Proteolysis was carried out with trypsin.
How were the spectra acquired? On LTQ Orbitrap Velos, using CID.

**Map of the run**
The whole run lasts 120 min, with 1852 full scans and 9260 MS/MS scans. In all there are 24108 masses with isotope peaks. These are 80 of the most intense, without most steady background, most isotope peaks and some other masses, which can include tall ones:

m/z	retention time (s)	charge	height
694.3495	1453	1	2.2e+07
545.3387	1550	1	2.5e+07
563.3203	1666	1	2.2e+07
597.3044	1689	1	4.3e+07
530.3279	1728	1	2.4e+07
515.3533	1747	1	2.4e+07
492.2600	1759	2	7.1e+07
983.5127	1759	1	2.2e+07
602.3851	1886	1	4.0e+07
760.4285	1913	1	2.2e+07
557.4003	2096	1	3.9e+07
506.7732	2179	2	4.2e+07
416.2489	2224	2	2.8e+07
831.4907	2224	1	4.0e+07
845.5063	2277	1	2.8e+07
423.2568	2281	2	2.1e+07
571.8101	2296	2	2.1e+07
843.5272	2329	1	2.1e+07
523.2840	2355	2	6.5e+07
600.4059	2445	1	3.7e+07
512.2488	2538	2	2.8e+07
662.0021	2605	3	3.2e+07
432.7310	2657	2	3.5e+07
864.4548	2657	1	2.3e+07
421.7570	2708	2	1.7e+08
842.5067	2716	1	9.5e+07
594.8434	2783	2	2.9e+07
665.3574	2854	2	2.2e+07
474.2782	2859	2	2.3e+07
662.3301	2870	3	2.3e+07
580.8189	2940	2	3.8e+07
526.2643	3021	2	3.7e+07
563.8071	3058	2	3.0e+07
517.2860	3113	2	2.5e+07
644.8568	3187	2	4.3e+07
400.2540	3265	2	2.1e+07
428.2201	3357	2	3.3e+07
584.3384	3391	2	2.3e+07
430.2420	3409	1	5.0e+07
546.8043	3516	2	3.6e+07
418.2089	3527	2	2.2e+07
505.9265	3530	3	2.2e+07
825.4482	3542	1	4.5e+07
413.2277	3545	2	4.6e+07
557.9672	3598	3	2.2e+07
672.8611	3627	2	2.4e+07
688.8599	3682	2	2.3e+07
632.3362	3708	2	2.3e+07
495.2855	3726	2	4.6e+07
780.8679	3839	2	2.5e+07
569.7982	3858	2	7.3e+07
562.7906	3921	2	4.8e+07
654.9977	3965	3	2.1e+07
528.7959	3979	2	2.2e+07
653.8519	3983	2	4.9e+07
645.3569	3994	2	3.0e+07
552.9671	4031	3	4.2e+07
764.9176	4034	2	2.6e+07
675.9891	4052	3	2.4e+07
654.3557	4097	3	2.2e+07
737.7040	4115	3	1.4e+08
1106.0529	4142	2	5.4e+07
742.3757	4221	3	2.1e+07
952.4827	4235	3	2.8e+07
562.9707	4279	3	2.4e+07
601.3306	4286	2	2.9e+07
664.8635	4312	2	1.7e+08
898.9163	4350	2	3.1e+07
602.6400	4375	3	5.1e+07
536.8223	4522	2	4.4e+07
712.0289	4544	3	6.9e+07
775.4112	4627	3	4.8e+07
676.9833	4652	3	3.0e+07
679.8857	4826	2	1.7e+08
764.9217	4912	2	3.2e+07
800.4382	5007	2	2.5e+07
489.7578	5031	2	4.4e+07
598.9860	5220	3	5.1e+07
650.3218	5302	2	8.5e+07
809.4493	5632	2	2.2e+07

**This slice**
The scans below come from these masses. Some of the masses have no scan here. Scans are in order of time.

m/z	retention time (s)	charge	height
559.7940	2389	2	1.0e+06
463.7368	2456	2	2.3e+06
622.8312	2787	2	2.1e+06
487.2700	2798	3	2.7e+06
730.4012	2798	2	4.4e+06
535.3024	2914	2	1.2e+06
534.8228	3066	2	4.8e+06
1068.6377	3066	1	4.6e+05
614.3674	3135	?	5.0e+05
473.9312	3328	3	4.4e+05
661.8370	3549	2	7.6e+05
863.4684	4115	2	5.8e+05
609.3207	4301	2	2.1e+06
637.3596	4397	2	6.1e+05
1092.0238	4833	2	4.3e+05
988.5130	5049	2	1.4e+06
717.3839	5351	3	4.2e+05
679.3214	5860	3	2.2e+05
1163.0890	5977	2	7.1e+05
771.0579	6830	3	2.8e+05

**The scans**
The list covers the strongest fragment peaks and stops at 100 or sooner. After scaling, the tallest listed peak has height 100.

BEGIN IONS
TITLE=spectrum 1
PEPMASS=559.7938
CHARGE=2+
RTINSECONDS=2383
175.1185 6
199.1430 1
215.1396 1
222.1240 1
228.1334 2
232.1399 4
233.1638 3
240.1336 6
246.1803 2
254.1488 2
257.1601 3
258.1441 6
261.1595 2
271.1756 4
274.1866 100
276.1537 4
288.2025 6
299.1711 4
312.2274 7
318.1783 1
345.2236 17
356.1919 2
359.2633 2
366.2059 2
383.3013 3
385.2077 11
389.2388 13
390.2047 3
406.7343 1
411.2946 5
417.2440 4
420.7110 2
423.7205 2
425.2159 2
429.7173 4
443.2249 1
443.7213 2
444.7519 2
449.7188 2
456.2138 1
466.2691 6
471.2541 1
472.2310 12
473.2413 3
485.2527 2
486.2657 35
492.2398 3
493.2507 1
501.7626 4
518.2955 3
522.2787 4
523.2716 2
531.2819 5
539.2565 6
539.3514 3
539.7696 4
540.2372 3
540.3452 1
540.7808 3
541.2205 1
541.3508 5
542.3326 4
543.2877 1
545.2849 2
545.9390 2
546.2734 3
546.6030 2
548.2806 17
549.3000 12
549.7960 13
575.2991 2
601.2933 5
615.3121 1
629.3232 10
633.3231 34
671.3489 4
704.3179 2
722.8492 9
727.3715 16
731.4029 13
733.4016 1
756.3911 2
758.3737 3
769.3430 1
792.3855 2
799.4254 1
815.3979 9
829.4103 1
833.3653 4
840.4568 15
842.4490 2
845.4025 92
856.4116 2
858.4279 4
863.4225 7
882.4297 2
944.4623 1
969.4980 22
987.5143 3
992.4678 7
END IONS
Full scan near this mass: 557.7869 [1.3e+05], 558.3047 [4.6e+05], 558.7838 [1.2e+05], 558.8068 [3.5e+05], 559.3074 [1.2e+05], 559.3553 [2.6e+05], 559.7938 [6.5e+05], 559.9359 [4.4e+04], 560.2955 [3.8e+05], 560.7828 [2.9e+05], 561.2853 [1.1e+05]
Candidate: FLEKDPDVR (98%)
Assigned peaks:
- 274.1866: y2
- 845.4025: b7
- 486.2657: y4
- 633.3231: b5
- 258.1441: int. EK
- 175.1185: y1
- 240.1336: int. EK-H2O
- 601.2933: y5
- 429.7173: y7++
- 858.4279: y7
- 233.1638: a2
- 390.2047: b3
- 257.1601: y2-NH3
- 518.2955: b4
- 261.1595: b2
- 356.1919: y6-H2O++
- 420.7110: y7-H2O++
- 615.3121: b5-H2O
- 944.4623: b8

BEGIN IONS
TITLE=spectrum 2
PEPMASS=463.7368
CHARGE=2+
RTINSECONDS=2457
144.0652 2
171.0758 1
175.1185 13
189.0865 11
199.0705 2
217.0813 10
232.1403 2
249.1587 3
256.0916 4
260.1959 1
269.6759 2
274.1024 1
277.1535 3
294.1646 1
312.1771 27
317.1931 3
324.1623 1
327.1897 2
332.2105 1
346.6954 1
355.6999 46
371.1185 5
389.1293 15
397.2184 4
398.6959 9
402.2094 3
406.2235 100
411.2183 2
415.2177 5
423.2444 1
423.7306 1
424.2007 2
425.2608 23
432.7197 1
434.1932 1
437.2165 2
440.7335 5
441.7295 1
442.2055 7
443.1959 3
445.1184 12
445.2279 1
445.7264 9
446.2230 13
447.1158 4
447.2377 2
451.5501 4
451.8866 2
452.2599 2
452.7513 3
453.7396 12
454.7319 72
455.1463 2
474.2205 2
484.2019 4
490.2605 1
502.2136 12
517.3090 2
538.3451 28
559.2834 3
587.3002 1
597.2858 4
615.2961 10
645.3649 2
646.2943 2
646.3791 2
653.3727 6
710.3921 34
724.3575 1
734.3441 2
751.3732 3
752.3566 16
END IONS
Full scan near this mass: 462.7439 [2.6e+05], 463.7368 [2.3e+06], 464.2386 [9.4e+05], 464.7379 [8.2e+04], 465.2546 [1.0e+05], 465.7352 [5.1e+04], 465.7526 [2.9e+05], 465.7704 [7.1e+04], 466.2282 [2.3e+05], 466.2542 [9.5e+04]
Candidate: DTGDILHR (50%); or DTGDLLHR (50%)
The I/L forms fit the peaks equally well.
Assigned peaks for the leading candidate:
- 406.2235: y7++
- 454.7319: precursor-H2O++
- 355.6999: y6++
- 710.3921: y6
- 538.3451: y4
- 312.1771: y2
- 425.2608: y3
- 752.3566: b7
- 389.1293: b4
- 175.1185: y1
- 502.2136: b5
- 189.0865: a2
- 217.0813: b2
- 615.2961: b6
- 653.3727: y5
- 371.1185: b4-H2O
- 397.2184: y7-H2O++
- 484.2019: b5-H2O
- 597.2858: b6-H2O
- 256.0916: b3-H2O
- 269.6759: y4++
- 474.2205: a5
- 327.1897: y5++
- 199.0705: b2-H2O
- 734.3441: b7-H2O
- 274.1024: b3
- 724.3575: a7
- 294.1646: y2-H2O
- 346.6954: y6-H2O++
- 587.3002: a6

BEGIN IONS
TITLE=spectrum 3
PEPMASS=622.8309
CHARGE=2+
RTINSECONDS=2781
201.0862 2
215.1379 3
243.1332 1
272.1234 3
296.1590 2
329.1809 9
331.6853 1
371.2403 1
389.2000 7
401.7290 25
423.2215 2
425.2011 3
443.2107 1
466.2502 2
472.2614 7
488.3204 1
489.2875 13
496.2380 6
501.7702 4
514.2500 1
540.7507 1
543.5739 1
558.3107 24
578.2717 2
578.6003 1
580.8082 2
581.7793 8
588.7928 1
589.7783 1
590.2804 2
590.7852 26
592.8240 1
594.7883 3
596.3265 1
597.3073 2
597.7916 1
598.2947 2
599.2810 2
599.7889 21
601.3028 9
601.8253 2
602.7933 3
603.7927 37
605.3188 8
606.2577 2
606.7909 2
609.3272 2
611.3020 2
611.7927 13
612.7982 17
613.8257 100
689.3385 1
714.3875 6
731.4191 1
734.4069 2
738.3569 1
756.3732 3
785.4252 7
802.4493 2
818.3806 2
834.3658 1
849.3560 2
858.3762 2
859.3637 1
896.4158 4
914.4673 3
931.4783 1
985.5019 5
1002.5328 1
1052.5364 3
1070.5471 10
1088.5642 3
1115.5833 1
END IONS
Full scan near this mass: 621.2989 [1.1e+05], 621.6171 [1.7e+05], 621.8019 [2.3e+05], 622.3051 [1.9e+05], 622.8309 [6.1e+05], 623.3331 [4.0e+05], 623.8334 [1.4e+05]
Candidate: Q(+0.98)IAEALESARR (99%)
Assigned peaks:
- 613.8257: precursor-H2O++
- 401.7290: y7++
- 558.3107: y10++
- 489.2875: y4
- 1070.5471: b10
- 601.3028: y5-NH3
- 785.4252: y7-NH3
- 472.2614: y4-NH3
- 714.3875: y6-NH3
- 496.2380: b5-H2O
- 985.5019: y9-NH3
- 501.7702: y9++
- 425.2011: b4-H2O
- 272.1234: int. AEA
- 1052.5364: b10-H2O
- 914.4673: y8-NH3
- 756.3732: b7
- 215.1379: a2
- 296.1590: b3-H2O
- 609.3272: b6-H2O
- 802.4493: y7
- 201.0862: int. AE
- 466.2502: y8++
- 514.2500: b5
- 443.2107: b4
- 738.3569: b7-H2O
- 731.4191: y6
- 243.1332: b2
- 1002.5328: y9

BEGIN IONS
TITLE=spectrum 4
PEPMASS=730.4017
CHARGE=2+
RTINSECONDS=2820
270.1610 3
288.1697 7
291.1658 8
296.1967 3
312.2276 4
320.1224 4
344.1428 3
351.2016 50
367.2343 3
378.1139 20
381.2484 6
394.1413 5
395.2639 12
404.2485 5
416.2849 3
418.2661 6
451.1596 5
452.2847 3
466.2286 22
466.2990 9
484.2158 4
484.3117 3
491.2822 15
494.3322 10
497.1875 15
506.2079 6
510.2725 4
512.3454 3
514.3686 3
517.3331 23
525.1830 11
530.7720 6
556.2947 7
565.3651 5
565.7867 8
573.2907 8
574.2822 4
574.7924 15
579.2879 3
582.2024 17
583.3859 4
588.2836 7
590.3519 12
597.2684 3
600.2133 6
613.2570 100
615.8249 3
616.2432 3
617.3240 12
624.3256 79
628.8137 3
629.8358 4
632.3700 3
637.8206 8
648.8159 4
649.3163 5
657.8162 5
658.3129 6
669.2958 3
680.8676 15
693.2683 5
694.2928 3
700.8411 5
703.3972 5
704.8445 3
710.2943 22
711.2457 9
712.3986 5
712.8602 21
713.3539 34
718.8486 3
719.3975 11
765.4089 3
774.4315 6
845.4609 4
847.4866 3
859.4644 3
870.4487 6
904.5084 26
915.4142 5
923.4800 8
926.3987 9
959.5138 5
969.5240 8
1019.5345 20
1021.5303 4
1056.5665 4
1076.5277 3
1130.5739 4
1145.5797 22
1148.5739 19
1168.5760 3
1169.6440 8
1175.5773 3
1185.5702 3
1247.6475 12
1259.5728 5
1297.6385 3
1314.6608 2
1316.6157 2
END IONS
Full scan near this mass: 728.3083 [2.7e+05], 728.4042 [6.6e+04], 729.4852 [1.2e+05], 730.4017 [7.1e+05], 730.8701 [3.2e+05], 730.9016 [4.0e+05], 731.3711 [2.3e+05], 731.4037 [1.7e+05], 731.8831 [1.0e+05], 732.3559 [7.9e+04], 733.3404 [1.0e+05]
Candidate: VLVEDGKEVSIGSK (99%)
Assigned peaks:
- 624.3256: y12++
- 904.5084: y9
- 1019.5345: y10
- 1148.5739: y11
- 680.8676: y13++
- 491.2822: y5
- 574.7924: y11++
- 590.3519: y6
- 1247.6475: y12
- 719.3975: y7
- 969.5240: b9
- 565.7867: y11-H2O++
- 291.1658: y3
- 1169.6440: b11
- 556.2947: b5
- 870.4487: b8
- 404.2485: y4
- 312.2276: b3
- 1130.5739: y11-H2O
- 510.2725: y10++
- 847.4866: y8
- 344.1428: int. VED

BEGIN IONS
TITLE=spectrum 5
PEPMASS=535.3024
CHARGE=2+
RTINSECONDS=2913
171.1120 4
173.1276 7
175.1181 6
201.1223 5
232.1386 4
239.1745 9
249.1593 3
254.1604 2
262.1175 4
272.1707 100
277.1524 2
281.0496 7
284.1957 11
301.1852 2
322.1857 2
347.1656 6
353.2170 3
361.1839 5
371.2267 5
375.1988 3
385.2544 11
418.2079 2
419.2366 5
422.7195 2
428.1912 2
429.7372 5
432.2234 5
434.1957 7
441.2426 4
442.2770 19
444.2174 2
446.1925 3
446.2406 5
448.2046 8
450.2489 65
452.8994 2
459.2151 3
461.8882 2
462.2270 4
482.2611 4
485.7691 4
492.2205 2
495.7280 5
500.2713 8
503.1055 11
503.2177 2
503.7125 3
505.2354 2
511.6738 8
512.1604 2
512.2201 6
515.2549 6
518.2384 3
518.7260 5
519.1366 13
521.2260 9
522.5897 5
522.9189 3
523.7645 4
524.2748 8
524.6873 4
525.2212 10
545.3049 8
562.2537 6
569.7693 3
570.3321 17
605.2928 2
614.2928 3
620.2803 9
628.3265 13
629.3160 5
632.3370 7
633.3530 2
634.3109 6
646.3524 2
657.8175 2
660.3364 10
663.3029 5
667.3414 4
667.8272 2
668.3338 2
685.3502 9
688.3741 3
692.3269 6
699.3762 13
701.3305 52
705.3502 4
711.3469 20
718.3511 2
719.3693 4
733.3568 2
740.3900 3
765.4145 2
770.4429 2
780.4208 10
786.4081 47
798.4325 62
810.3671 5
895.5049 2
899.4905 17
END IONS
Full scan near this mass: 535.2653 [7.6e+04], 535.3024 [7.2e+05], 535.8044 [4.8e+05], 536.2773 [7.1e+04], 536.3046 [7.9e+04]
Candidate: VAISEQGLPR (99%)
Assigned peaks:
- 272.1707: y2
- 450.2489: y8++
- 798.4325: b8
- 786.4081: y7
- 442.2770: y4
- 570.3321: y5
- 899.4905: y8
- 699.3762: y6
- 628.3265: b6
- 385.2544: y3
- 284.1957: b3
- 780.4208: b8-H2O
- 685.3502: b7
- 500.2713: b5
- 173.1276: int. IS-CO
- 175.1181: y1
- 201.1223: int. IS
- 371.2267: b4
- 667.3414: b7-H2O
- 441.2426: y8-H2O++
- 485.7691: y9++
- 171.1120: b2
- 482.2611: b5-H2O
- 353.2170: b4-H2O
- 254.1604: y2-H2O
- 770.4429: a8

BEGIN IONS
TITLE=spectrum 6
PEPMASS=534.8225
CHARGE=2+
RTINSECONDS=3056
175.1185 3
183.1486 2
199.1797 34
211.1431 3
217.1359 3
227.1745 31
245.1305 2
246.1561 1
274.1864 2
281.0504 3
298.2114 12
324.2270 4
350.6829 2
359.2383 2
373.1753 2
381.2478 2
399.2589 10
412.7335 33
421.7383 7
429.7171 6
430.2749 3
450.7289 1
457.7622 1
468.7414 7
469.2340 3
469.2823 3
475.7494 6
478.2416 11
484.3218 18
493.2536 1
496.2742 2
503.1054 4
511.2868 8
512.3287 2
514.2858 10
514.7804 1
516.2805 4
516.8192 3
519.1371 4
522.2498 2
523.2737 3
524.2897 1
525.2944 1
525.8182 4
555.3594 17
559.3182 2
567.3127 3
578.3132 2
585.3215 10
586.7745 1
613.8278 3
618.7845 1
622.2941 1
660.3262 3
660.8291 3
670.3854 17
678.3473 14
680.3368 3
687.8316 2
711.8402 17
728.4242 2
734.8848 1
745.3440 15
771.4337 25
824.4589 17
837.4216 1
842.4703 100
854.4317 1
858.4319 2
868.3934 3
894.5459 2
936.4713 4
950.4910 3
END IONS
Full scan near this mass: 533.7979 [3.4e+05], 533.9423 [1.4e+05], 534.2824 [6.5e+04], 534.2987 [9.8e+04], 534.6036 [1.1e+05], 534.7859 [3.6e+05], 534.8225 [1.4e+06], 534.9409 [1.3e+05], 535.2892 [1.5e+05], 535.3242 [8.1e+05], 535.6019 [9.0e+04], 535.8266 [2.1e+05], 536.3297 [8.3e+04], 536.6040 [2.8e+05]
Candidate: IIATDAPIVR (99%)
Assigned peaks:
- 842.4703: y8
- 199.1797: a2
- 412.7335: y8-H2O++
- 227.1745: b2
- 771.4337: y7
- 484.3218: y4
- 670.3854: y6
- 824.4589: y8-H2O
- 555.3594: y5
- 298.2114: b3
- 514.2858: b5
- 585.3215: b6
- 399.2589: b4
- 421.7383: y8++
- 525.8182: precursor-H2O++
- 567.3127: b6-H2O
- 175.1185: y1
- 211.1431: int. PI
- 496.2742: b5-H2O
- 381.2478: b4-H2O
- 274.1864: y2
- 183.1486: int. PI-CO

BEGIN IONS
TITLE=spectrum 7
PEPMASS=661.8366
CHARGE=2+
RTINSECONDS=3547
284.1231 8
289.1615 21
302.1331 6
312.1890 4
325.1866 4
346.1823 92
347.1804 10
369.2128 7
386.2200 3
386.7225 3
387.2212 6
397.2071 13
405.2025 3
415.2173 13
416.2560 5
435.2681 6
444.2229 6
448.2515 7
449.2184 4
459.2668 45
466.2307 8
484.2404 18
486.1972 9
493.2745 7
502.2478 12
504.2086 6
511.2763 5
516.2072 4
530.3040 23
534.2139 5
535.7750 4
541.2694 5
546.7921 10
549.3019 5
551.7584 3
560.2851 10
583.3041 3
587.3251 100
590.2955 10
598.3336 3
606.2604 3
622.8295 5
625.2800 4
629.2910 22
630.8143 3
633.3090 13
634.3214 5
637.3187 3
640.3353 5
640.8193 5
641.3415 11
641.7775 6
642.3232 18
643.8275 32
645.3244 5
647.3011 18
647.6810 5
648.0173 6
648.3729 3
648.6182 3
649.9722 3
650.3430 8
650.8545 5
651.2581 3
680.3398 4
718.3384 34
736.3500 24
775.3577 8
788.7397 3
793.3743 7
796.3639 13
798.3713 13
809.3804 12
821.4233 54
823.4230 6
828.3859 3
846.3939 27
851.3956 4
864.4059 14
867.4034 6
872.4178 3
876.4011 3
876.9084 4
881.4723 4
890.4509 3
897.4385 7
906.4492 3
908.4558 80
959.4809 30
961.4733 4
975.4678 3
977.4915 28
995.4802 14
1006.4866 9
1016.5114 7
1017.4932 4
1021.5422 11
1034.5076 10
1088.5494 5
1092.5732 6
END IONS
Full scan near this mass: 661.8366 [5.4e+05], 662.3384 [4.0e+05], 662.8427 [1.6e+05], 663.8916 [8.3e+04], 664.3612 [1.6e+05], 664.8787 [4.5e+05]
Candidate: ETALSYAGAIGGGR (99%)
Assigned peaks:
- 587.3251: y7
- 346.1823: y4
- 908.4558: y10
- 821.4233: y9
- 459.2668: y5
- 718.3384: b7-H2O
- 959.4809: b10-H2O
- 977.4915: b10
- 846.3939: b9-H2O
- 736.3500: b7
- 530.3040: y6
- 289.1615: y3
- 484.2404: b5-H2O
- 647.3011: b6-H2O
- 864.4059: b9
- 415.2173: b4
- 397.2071: b4-H2O
- 502.2478: b5
- 1021.5422: y11
- 641.3415: y8-NH3
- 1034.5076: b11
- 546.7921: y12++
- 284.1231: b3-H2O
- 775.3577: b8-H2O
- 793.3743: b8
- 1016.5114: b11-H2O
- 387.2212: a4
- 1092.5732: y12
- 302.1331: b3
- 511.2763: y11++
- 890.4509: y10-H2O

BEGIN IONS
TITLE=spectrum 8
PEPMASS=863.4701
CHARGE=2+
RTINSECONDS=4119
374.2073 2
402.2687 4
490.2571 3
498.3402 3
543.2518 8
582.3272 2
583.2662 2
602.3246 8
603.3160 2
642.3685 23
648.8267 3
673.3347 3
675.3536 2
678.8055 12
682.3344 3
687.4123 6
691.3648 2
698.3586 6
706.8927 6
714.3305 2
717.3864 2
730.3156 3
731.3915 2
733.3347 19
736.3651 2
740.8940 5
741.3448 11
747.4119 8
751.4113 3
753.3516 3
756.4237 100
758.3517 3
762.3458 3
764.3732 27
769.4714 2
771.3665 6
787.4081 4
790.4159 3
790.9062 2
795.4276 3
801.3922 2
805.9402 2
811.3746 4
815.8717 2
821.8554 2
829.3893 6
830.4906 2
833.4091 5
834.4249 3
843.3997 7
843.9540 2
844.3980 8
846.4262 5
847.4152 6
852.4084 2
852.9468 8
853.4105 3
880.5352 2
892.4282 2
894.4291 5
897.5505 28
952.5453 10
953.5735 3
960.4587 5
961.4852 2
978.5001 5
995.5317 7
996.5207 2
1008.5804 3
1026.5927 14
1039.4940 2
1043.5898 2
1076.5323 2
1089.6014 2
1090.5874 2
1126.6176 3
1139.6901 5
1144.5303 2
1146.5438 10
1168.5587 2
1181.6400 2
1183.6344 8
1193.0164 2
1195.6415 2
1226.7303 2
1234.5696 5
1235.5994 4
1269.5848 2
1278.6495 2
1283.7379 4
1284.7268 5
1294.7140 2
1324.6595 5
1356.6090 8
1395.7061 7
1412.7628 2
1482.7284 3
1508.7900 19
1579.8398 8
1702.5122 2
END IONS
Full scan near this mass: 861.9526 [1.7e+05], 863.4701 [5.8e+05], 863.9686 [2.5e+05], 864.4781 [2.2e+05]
Candidate: VDVQ(+0.98)GSIEPIRQ(+0.98)AIAK (99%)
Assigned peaks:
- 756.4237: y14++
- 897.5505: y8
- 642.3685: y12++
- 1508.7900: b14
- 1026.5927: y9
- 1579.8398: b15
- 747.4119: y14-H2O++
- 1395.7061: b13
- 829.3893: b8
- 706.8927: y13++
- 698.3586: b13++
- 687.4123: y6
- 1139.6901: y10
- 1324.6595: b12
- 1283.7379: y12
- 811.3746: b8-H2O
- 402.2687: y4
- 1008.5804: y9-H2O
- 790.4159: b15++
- 682.3344: b7-H2O
- 801.3922: a8
- 1412.7628: y13
- 1195.6415: b11
- 1226.7303: y11
- 880.5352: y8-NH3

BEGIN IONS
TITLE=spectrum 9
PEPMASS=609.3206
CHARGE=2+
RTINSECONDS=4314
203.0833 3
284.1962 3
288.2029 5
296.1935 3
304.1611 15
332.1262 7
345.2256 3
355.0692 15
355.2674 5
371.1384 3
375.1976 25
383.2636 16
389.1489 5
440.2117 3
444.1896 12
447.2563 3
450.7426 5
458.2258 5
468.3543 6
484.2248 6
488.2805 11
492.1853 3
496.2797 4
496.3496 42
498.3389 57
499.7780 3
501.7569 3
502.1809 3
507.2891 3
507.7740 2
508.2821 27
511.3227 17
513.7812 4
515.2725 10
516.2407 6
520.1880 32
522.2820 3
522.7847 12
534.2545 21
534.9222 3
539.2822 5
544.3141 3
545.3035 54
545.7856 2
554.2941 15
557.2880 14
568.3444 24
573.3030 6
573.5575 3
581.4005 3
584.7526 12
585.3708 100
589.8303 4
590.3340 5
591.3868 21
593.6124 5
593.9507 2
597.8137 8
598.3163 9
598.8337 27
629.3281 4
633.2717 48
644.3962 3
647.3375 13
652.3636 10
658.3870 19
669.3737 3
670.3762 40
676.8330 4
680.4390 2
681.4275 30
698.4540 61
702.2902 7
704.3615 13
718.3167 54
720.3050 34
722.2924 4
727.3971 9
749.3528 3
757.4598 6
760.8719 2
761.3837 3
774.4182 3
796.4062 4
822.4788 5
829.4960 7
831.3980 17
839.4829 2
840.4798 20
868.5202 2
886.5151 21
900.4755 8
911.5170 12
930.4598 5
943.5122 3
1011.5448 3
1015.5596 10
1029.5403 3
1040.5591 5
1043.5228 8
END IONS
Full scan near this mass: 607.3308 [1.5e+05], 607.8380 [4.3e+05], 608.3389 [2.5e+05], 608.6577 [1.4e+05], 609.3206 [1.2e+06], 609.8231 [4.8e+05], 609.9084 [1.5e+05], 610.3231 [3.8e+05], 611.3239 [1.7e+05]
Candidate: AMEGMLSPIIR (99%)
Assigned peaks:
- 585.3708: y5
- 698.4540: y6
- 498.3389: y4
- 633.2717: b6
- 720.3050: b7
- 520.1880: b5
- 681.4275: y6-NH3
- 508.2821: y9++
- 568.3444: y5-NH3
- 886.5151: y8
- 1015.5596: y9
- 1043.5228: b10
- 332.1262: b3
- 702.2902: b7-H2O
- 829.4960: y7
- 288.2029: y2
- 389.1489: b4
- 203.0833: b2
- 502.1809: b5-H2O
- 371.1384: b4-H2O
- 680.4390: y6-H2O

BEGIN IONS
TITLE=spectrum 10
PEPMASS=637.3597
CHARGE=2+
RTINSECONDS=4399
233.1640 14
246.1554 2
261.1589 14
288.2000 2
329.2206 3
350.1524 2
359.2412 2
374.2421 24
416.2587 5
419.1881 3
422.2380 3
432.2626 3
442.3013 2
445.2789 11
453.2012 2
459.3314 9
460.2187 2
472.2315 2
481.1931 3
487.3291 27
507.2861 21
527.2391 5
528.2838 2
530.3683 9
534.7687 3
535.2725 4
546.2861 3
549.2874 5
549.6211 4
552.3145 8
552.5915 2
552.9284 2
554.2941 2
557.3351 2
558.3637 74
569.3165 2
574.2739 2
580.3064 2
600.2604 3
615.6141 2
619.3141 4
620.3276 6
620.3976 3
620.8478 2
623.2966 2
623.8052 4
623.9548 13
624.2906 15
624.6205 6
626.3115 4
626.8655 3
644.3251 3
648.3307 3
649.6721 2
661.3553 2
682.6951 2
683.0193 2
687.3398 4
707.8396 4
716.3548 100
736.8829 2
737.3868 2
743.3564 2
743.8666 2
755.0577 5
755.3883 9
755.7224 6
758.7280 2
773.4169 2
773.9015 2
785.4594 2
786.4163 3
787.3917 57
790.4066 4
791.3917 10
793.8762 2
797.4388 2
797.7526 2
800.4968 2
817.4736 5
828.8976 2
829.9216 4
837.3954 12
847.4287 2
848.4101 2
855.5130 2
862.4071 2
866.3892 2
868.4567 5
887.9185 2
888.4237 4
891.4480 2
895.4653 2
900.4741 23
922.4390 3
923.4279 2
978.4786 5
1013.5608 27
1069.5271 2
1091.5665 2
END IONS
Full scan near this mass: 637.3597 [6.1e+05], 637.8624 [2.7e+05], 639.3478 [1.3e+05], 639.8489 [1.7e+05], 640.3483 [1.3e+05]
Candidate: FILLAPTVQ(+0.98)DR (98%)
Assigned peaks:
- 716.3548: y6
- 558.3637: b5
- 787.3917: y7
- 1013.5608: y9
- 487.3291: b4
- 374.2421: b3
- 900.4741: y8
- 507.2861: y9++
- 233.1640: a2
- 261.1589: b2
- 459.3314: a4
- 530.3683: a5
- 419.1881: y3

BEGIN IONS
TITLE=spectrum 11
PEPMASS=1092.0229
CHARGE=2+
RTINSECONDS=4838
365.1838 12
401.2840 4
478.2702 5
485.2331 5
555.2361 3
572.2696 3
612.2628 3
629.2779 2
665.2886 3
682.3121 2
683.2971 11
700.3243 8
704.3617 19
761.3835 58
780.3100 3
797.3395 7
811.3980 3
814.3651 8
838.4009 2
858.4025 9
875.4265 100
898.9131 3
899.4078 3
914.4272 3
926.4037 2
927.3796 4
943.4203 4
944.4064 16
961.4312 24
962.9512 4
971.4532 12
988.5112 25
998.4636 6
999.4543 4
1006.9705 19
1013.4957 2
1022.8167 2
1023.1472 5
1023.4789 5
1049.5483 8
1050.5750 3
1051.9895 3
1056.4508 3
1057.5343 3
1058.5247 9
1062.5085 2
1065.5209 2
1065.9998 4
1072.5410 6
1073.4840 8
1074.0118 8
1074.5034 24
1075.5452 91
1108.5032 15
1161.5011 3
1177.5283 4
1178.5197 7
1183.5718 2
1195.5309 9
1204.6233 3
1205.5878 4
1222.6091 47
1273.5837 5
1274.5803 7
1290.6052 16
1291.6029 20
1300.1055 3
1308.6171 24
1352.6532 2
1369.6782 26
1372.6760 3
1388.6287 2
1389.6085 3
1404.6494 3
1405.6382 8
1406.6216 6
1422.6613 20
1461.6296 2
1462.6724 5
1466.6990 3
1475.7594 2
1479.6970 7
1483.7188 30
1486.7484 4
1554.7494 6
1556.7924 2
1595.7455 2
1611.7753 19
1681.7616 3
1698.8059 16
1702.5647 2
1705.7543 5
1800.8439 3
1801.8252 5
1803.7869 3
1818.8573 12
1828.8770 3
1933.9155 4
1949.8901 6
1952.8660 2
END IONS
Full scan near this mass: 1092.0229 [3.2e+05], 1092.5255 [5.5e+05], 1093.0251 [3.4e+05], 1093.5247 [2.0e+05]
Candidate: AVANESGANFFSINGPEIMSK (99%)
Assigned peaks:
- 875.4265: y8
- 1075.5452: y10
- 761.3835: y7
- 1222.6091: y11
- 1483.7188: y13
- 1369.6782: y12
- 988.5112: y9
- 961.4312: b10
- 1308.6171: b13
- 1291.6029: b13-NH3
- 1422.6613: b14
- 704.3617: y6
- 1611.7753: y15
- 1006.9705: y19++
- 1290.6052: b13-H2O
- 1698.8059: y16
- 944.4064: b10-NH3
- 1108.5032: b11
- 1818.8573: b18
- 971.4532: y18++
- 365.1838: y3
- 683.2971: b8-NH3
- 1058.5247: y10-NH3
- 1195.5309: b12
- 858.4025: y8-NH3
- 1405.6382: b14-NH3
- 814.3651: b9
- 700.3243: b8
- 797.3395: b9-NH3
- 1554.7494: y14
- 1949.8901: b19
- 998.4636: y19-NH3++
- 1801.8252: b18-NH3
- 478.2702: y4
- 485.2331: b5
- 1205.5878: y11-NH3
- 943.4203: b10-H2O
- 1177.5283: b12-H2O
- 555.2361: b6-NH3
- 612.2628: b7-NH3
- 1466.6990: y13-NH3
- 1404.6494: b14-H2O
- 1800.8439: b18-H2O
- 572.2696: b6
- 914.4272: y17++
- 1057.5343: y10-H2O
- 1352.6532: y12-NH3
- 682.3121: b8-H2O

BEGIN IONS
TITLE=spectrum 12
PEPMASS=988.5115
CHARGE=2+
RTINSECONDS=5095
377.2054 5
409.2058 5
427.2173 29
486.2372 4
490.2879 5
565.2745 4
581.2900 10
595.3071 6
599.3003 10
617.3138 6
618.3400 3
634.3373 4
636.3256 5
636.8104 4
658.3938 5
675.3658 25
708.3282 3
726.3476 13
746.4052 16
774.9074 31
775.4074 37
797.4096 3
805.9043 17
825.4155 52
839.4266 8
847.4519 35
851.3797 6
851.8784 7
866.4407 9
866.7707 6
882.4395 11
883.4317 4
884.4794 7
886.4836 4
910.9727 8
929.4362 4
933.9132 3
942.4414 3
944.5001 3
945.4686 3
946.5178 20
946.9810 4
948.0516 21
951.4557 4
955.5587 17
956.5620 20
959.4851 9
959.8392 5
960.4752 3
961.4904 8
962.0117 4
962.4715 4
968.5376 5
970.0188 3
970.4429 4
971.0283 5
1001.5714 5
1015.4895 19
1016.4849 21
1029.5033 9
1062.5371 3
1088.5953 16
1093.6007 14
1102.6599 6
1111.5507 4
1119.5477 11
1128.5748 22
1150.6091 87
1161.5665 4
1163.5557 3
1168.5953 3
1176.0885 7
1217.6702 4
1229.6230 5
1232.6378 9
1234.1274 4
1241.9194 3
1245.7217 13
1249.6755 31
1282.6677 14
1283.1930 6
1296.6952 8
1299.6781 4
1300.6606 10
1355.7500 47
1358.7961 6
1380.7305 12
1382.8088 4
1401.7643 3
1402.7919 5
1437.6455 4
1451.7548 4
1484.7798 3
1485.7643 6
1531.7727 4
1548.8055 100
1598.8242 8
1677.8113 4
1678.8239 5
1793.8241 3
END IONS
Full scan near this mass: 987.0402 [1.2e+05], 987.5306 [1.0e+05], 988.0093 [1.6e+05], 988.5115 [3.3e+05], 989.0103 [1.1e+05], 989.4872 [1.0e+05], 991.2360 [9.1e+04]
Candidate: unknown

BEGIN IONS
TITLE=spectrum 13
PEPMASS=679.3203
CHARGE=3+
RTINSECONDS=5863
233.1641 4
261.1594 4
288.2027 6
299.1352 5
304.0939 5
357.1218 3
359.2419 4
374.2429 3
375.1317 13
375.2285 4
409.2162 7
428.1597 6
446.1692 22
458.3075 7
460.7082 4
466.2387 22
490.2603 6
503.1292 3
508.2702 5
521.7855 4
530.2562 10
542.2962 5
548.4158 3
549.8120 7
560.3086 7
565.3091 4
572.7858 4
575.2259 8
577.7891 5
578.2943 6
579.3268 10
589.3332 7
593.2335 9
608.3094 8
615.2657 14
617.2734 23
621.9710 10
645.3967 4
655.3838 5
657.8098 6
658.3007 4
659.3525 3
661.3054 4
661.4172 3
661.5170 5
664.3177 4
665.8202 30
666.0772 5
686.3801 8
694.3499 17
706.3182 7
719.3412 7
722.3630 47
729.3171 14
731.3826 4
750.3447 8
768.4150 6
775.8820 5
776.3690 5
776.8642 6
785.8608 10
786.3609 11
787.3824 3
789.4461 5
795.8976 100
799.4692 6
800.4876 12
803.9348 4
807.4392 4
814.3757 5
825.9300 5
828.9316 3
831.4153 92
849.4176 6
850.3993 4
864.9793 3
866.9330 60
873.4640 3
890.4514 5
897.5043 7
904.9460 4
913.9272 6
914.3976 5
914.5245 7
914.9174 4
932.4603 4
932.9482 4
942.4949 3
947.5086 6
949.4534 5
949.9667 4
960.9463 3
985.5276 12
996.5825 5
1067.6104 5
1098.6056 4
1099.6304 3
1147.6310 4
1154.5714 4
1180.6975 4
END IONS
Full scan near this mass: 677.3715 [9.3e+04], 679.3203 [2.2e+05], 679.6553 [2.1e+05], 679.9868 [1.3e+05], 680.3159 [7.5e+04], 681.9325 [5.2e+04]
Candidate: N(+0.98)GMAAFIDAEHALDLGYAR (98%)
Assigned peaks:
- 795.8976: y14++
- 831.4153: y15++
- 866.9330: y16++
- 722.3630: y13++
- 665.8202: y12++
- 466.2387: y4
- 446.1692: b5
- 694.3499: y6
- 729.3171: b14++
- 615.2657: b12++
- 375.1317: b4
- 786.3609: b15++ isotope
- 579.3268: y5
- 621.9710: y17+++
- 785.8608: b15++
- 593.2335: b6
- 608.3094: y11++
- 575.2259: b6-H2O
- 409.2162: y3
- 706.3182: b7
- 428.1597: b5-H2O
- 578.2943: y16+++
- 776.8642: b15-H2O++
- 814.3757: b16++
- 304.0939: b3
- 508.2702: y9++
- 932.4603: y17++
- 261.1594: int. FI
- 572.7858: y10++
- 233.1641: int. FI-CO
- 807.4392: y7
- 357.1218: b4-H2O
- 787.3824: y14-NH3++

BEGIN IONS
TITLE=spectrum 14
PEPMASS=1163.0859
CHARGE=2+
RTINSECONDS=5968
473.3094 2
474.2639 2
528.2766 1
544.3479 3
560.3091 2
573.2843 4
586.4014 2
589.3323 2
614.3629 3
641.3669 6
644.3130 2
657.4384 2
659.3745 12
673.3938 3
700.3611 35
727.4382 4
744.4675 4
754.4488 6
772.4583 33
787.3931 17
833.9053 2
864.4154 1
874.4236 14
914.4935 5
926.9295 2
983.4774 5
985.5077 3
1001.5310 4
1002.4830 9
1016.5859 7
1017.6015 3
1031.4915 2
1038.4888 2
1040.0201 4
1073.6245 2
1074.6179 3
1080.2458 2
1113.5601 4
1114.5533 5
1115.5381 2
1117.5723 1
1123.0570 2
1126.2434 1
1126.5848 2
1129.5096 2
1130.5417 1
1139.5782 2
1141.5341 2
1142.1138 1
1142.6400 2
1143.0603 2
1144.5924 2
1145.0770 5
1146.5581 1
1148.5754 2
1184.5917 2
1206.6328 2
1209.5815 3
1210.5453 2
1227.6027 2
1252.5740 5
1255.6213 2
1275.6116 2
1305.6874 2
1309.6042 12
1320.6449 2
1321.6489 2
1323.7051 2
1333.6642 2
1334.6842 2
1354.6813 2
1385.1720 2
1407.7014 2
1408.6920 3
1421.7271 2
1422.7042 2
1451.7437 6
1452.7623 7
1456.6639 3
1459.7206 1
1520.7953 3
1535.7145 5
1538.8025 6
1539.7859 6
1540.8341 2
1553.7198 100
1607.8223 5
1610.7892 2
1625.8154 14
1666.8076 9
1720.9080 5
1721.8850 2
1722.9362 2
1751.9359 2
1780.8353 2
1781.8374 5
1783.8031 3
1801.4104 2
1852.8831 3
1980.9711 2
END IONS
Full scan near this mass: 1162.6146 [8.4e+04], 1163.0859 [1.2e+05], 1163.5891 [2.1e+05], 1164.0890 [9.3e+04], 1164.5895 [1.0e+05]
Candidate: VFLLADLPFGSYQSSPEEAVR (99%)
Assigned peaks:
- 1553.7198: y14
- 700.3611: y6
- 772.4583: b7
- 787.3931: y7
- 1625.8154: b15
- 874.4236: y8
- 659.3745: b6
- 1309.6042: y12
- 1666.8076: y15
- 1002.4830: y9
- 1016.5859: b9
- 1451.7437: b13
- 641.3669: b6-H2O
- 754.4488: b7-H2O
- 1538.8025: b14
- 1535.7145: y14-H2O
- 1781.8374: y16
- 1252.5740: y11
- 1607.8223: b15-H2O
- 983.4774: y18++
- 1040.0201: y19++
- 1113.5601: y20++
- 744.4675: a7
- 1852.8831: y17
- 544.3479: b5
- 1520.7953: b14-H2O
- 1456.6639: y13
- 1323.7051: b12
- 1305.6874: b12-H2O
- 473.3094: b4
- 1142.6400: b11-H2O
- 926.9295: y17++
- 474.2639: y4
- 833.9053: y15++
- 1980.9711: b18
- 1031.4915: y19-NH3++

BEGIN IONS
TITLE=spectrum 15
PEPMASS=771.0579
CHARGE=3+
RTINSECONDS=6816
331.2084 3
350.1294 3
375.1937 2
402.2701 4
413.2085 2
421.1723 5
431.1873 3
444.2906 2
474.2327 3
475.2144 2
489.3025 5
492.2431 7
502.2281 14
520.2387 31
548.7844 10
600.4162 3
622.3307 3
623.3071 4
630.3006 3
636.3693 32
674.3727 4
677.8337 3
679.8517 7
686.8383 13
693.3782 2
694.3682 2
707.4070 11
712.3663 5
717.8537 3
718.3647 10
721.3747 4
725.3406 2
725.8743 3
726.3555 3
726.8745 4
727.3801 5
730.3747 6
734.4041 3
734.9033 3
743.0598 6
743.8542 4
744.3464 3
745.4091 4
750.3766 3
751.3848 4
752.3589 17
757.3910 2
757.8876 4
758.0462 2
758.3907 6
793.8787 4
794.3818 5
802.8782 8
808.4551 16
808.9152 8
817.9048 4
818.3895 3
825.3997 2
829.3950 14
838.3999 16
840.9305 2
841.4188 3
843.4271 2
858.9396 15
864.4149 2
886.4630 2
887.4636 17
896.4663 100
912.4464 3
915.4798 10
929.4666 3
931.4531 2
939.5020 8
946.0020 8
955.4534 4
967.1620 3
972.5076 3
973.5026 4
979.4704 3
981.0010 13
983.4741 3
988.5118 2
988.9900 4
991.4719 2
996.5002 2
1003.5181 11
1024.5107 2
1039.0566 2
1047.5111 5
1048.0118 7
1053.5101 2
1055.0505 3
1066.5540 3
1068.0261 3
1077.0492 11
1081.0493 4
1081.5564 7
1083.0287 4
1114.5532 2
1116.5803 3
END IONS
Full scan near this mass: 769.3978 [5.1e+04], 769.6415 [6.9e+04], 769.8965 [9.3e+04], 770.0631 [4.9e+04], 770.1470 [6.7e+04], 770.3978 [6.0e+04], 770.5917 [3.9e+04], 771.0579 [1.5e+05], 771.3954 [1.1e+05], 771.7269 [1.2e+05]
Candidate: ASFDVPQ(+0.98)IREN(+0.98)LMTAFSAIAK (90%)
Assigned peaks:
- 896.4663: y16++
- 636.3693: y6
- 520.2387: b5
- 887.4636: y16-H2O++
- 752.3589: b13++
- 808.4551: y8
- 838.3999: b15++
- 502.2281: b5-H2O
- 829.3950: b15-H2O++
- 686.8383: b12++
- 1077.0492: y19++
- 707.4070: y7
- 1003.5181: y18++
- 718.3647: y13-NH3++
- 939.5020: y9
- 802.8782: b14++
- 946.0020: y17++
- 1048.0118: b19++ isotope
- 492.2431: a5
- 794.3818: b14-H2O++ isotope
- 1047.5111: b19++
- 489.3025: y5
- 727.3801: y13++ isotope
- 421.1723: b4
- 1083.0287: b20++
- 955.4534: b17++
- 793.8787: b14-H2O++
- 726.8745: y13++
- 402.2701: y4
- 677.8337: b12-H2O++
- 630.3006: b11++

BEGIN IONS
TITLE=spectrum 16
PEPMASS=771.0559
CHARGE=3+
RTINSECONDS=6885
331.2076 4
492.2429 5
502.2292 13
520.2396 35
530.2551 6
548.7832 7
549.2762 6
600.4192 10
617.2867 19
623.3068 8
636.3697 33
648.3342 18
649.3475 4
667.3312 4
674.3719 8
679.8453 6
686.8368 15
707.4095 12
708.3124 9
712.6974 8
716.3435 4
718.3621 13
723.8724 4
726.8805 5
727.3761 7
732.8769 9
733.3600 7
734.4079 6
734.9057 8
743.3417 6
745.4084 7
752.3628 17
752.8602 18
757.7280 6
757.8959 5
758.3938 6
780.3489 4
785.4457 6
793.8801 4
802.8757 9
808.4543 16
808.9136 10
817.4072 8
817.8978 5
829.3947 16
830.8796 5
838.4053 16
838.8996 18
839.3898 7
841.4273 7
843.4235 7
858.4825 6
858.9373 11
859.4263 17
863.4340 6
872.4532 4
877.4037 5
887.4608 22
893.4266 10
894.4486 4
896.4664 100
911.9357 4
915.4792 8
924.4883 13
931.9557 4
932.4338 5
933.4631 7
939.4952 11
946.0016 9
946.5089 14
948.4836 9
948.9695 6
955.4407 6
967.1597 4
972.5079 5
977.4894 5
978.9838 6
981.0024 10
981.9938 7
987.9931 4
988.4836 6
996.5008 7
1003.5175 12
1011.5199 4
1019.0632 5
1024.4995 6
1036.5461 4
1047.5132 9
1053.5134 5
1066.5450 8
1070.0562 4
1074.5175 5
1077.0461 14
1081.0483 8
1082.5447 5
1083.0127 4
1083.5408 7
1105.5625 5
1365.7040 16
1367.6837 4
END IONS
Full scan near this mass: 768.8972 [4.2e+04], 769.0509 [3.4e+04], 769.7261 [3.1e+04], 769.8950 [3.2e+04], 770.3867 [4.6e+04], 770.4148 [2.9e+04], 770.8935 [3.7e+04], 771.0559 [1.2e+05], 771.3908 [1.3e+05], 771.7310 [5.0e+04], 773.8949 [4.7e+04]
Same precursor as scan 15. Shared peaks include scan 15's y7, y8, y9, y13++, y16++, y17++, y18++ and y19++.
Candidate: ASFDVPQ(+0.98)IREN(+0.98)LMTAFSAIAK (90%)
Assigned peaks:
- 896.4664: y16++
- 520.2396: b5
- 636.3697: y6
- 887.4608: y16-H2O++
- 617.2867: b6
- 752.8602: b13++ isotope
- 838.8996: b15++ isotope
- 859.4263: b8
- 752.3628: b13++
- 808.4543: y8
- 838.4053: b15++
- 829.3947: b15-H2O++
- 686.8368: b12++
- 1077.0461: y19++
- 946.5089: y17++ isotope
- 502.2292: b5-H2O
- 718.3621: y13-NH3++
- 707.4095: y7
- 1003.5175: y18++
- 939.4952: y9
- 802.8757: b14++
- 946.0016: y17++
- 1047.5132: b19++
- 727.3761: y13++ isotope
- 955.4407: b17++
- 743.3417: b13-H2O++
- 1074.5175: b20-NH3++
- 492.2429: a5
- 726.8805: y13++
- 793.8801: b14-H2O++
- 911.9357: b16++
- 1083.0127: b20++

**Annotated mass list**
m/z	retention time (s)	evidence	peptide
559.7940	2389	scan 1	FLEKDPDVR
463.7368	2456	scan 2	DTGDILHR (I or L uncertain)
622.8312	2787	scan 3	Q(+0.98)IAEALESARR
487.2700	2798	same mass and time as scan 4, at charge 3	VLVEDGKEVSIGSK
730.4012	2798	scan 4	VLVEDGKEVSIGSK
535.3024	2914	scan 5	VAISEQGLPR
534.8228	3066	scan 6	IIATDAPIVR
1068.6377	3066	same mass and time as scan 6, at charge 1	IIATDAPIVR
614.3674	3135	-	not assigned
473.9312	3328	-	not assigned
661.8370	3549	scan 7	ETALSYAGAIGGGR
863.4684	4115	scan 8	VDVQ(+0.98)GSIEPIRQ(+0.98)AIAK
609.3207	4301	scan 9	AMEGMLSPIIR
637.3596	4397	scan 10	FILLAPTVQ(+0.98)DR
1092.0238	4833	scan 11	AVANESGANFFSINGPEIMSK
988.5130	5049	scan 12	not assigned
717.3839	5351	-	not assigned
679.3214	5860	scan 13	N(+0.98)GMAAFIDAEHALDLGYAR
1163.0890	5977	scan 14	VFLLADLPFGSYQSSPEEAVR
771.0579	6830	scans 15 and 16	ASFDVPQ(+0.98)IREN(+0.98)LMTAFSAIAK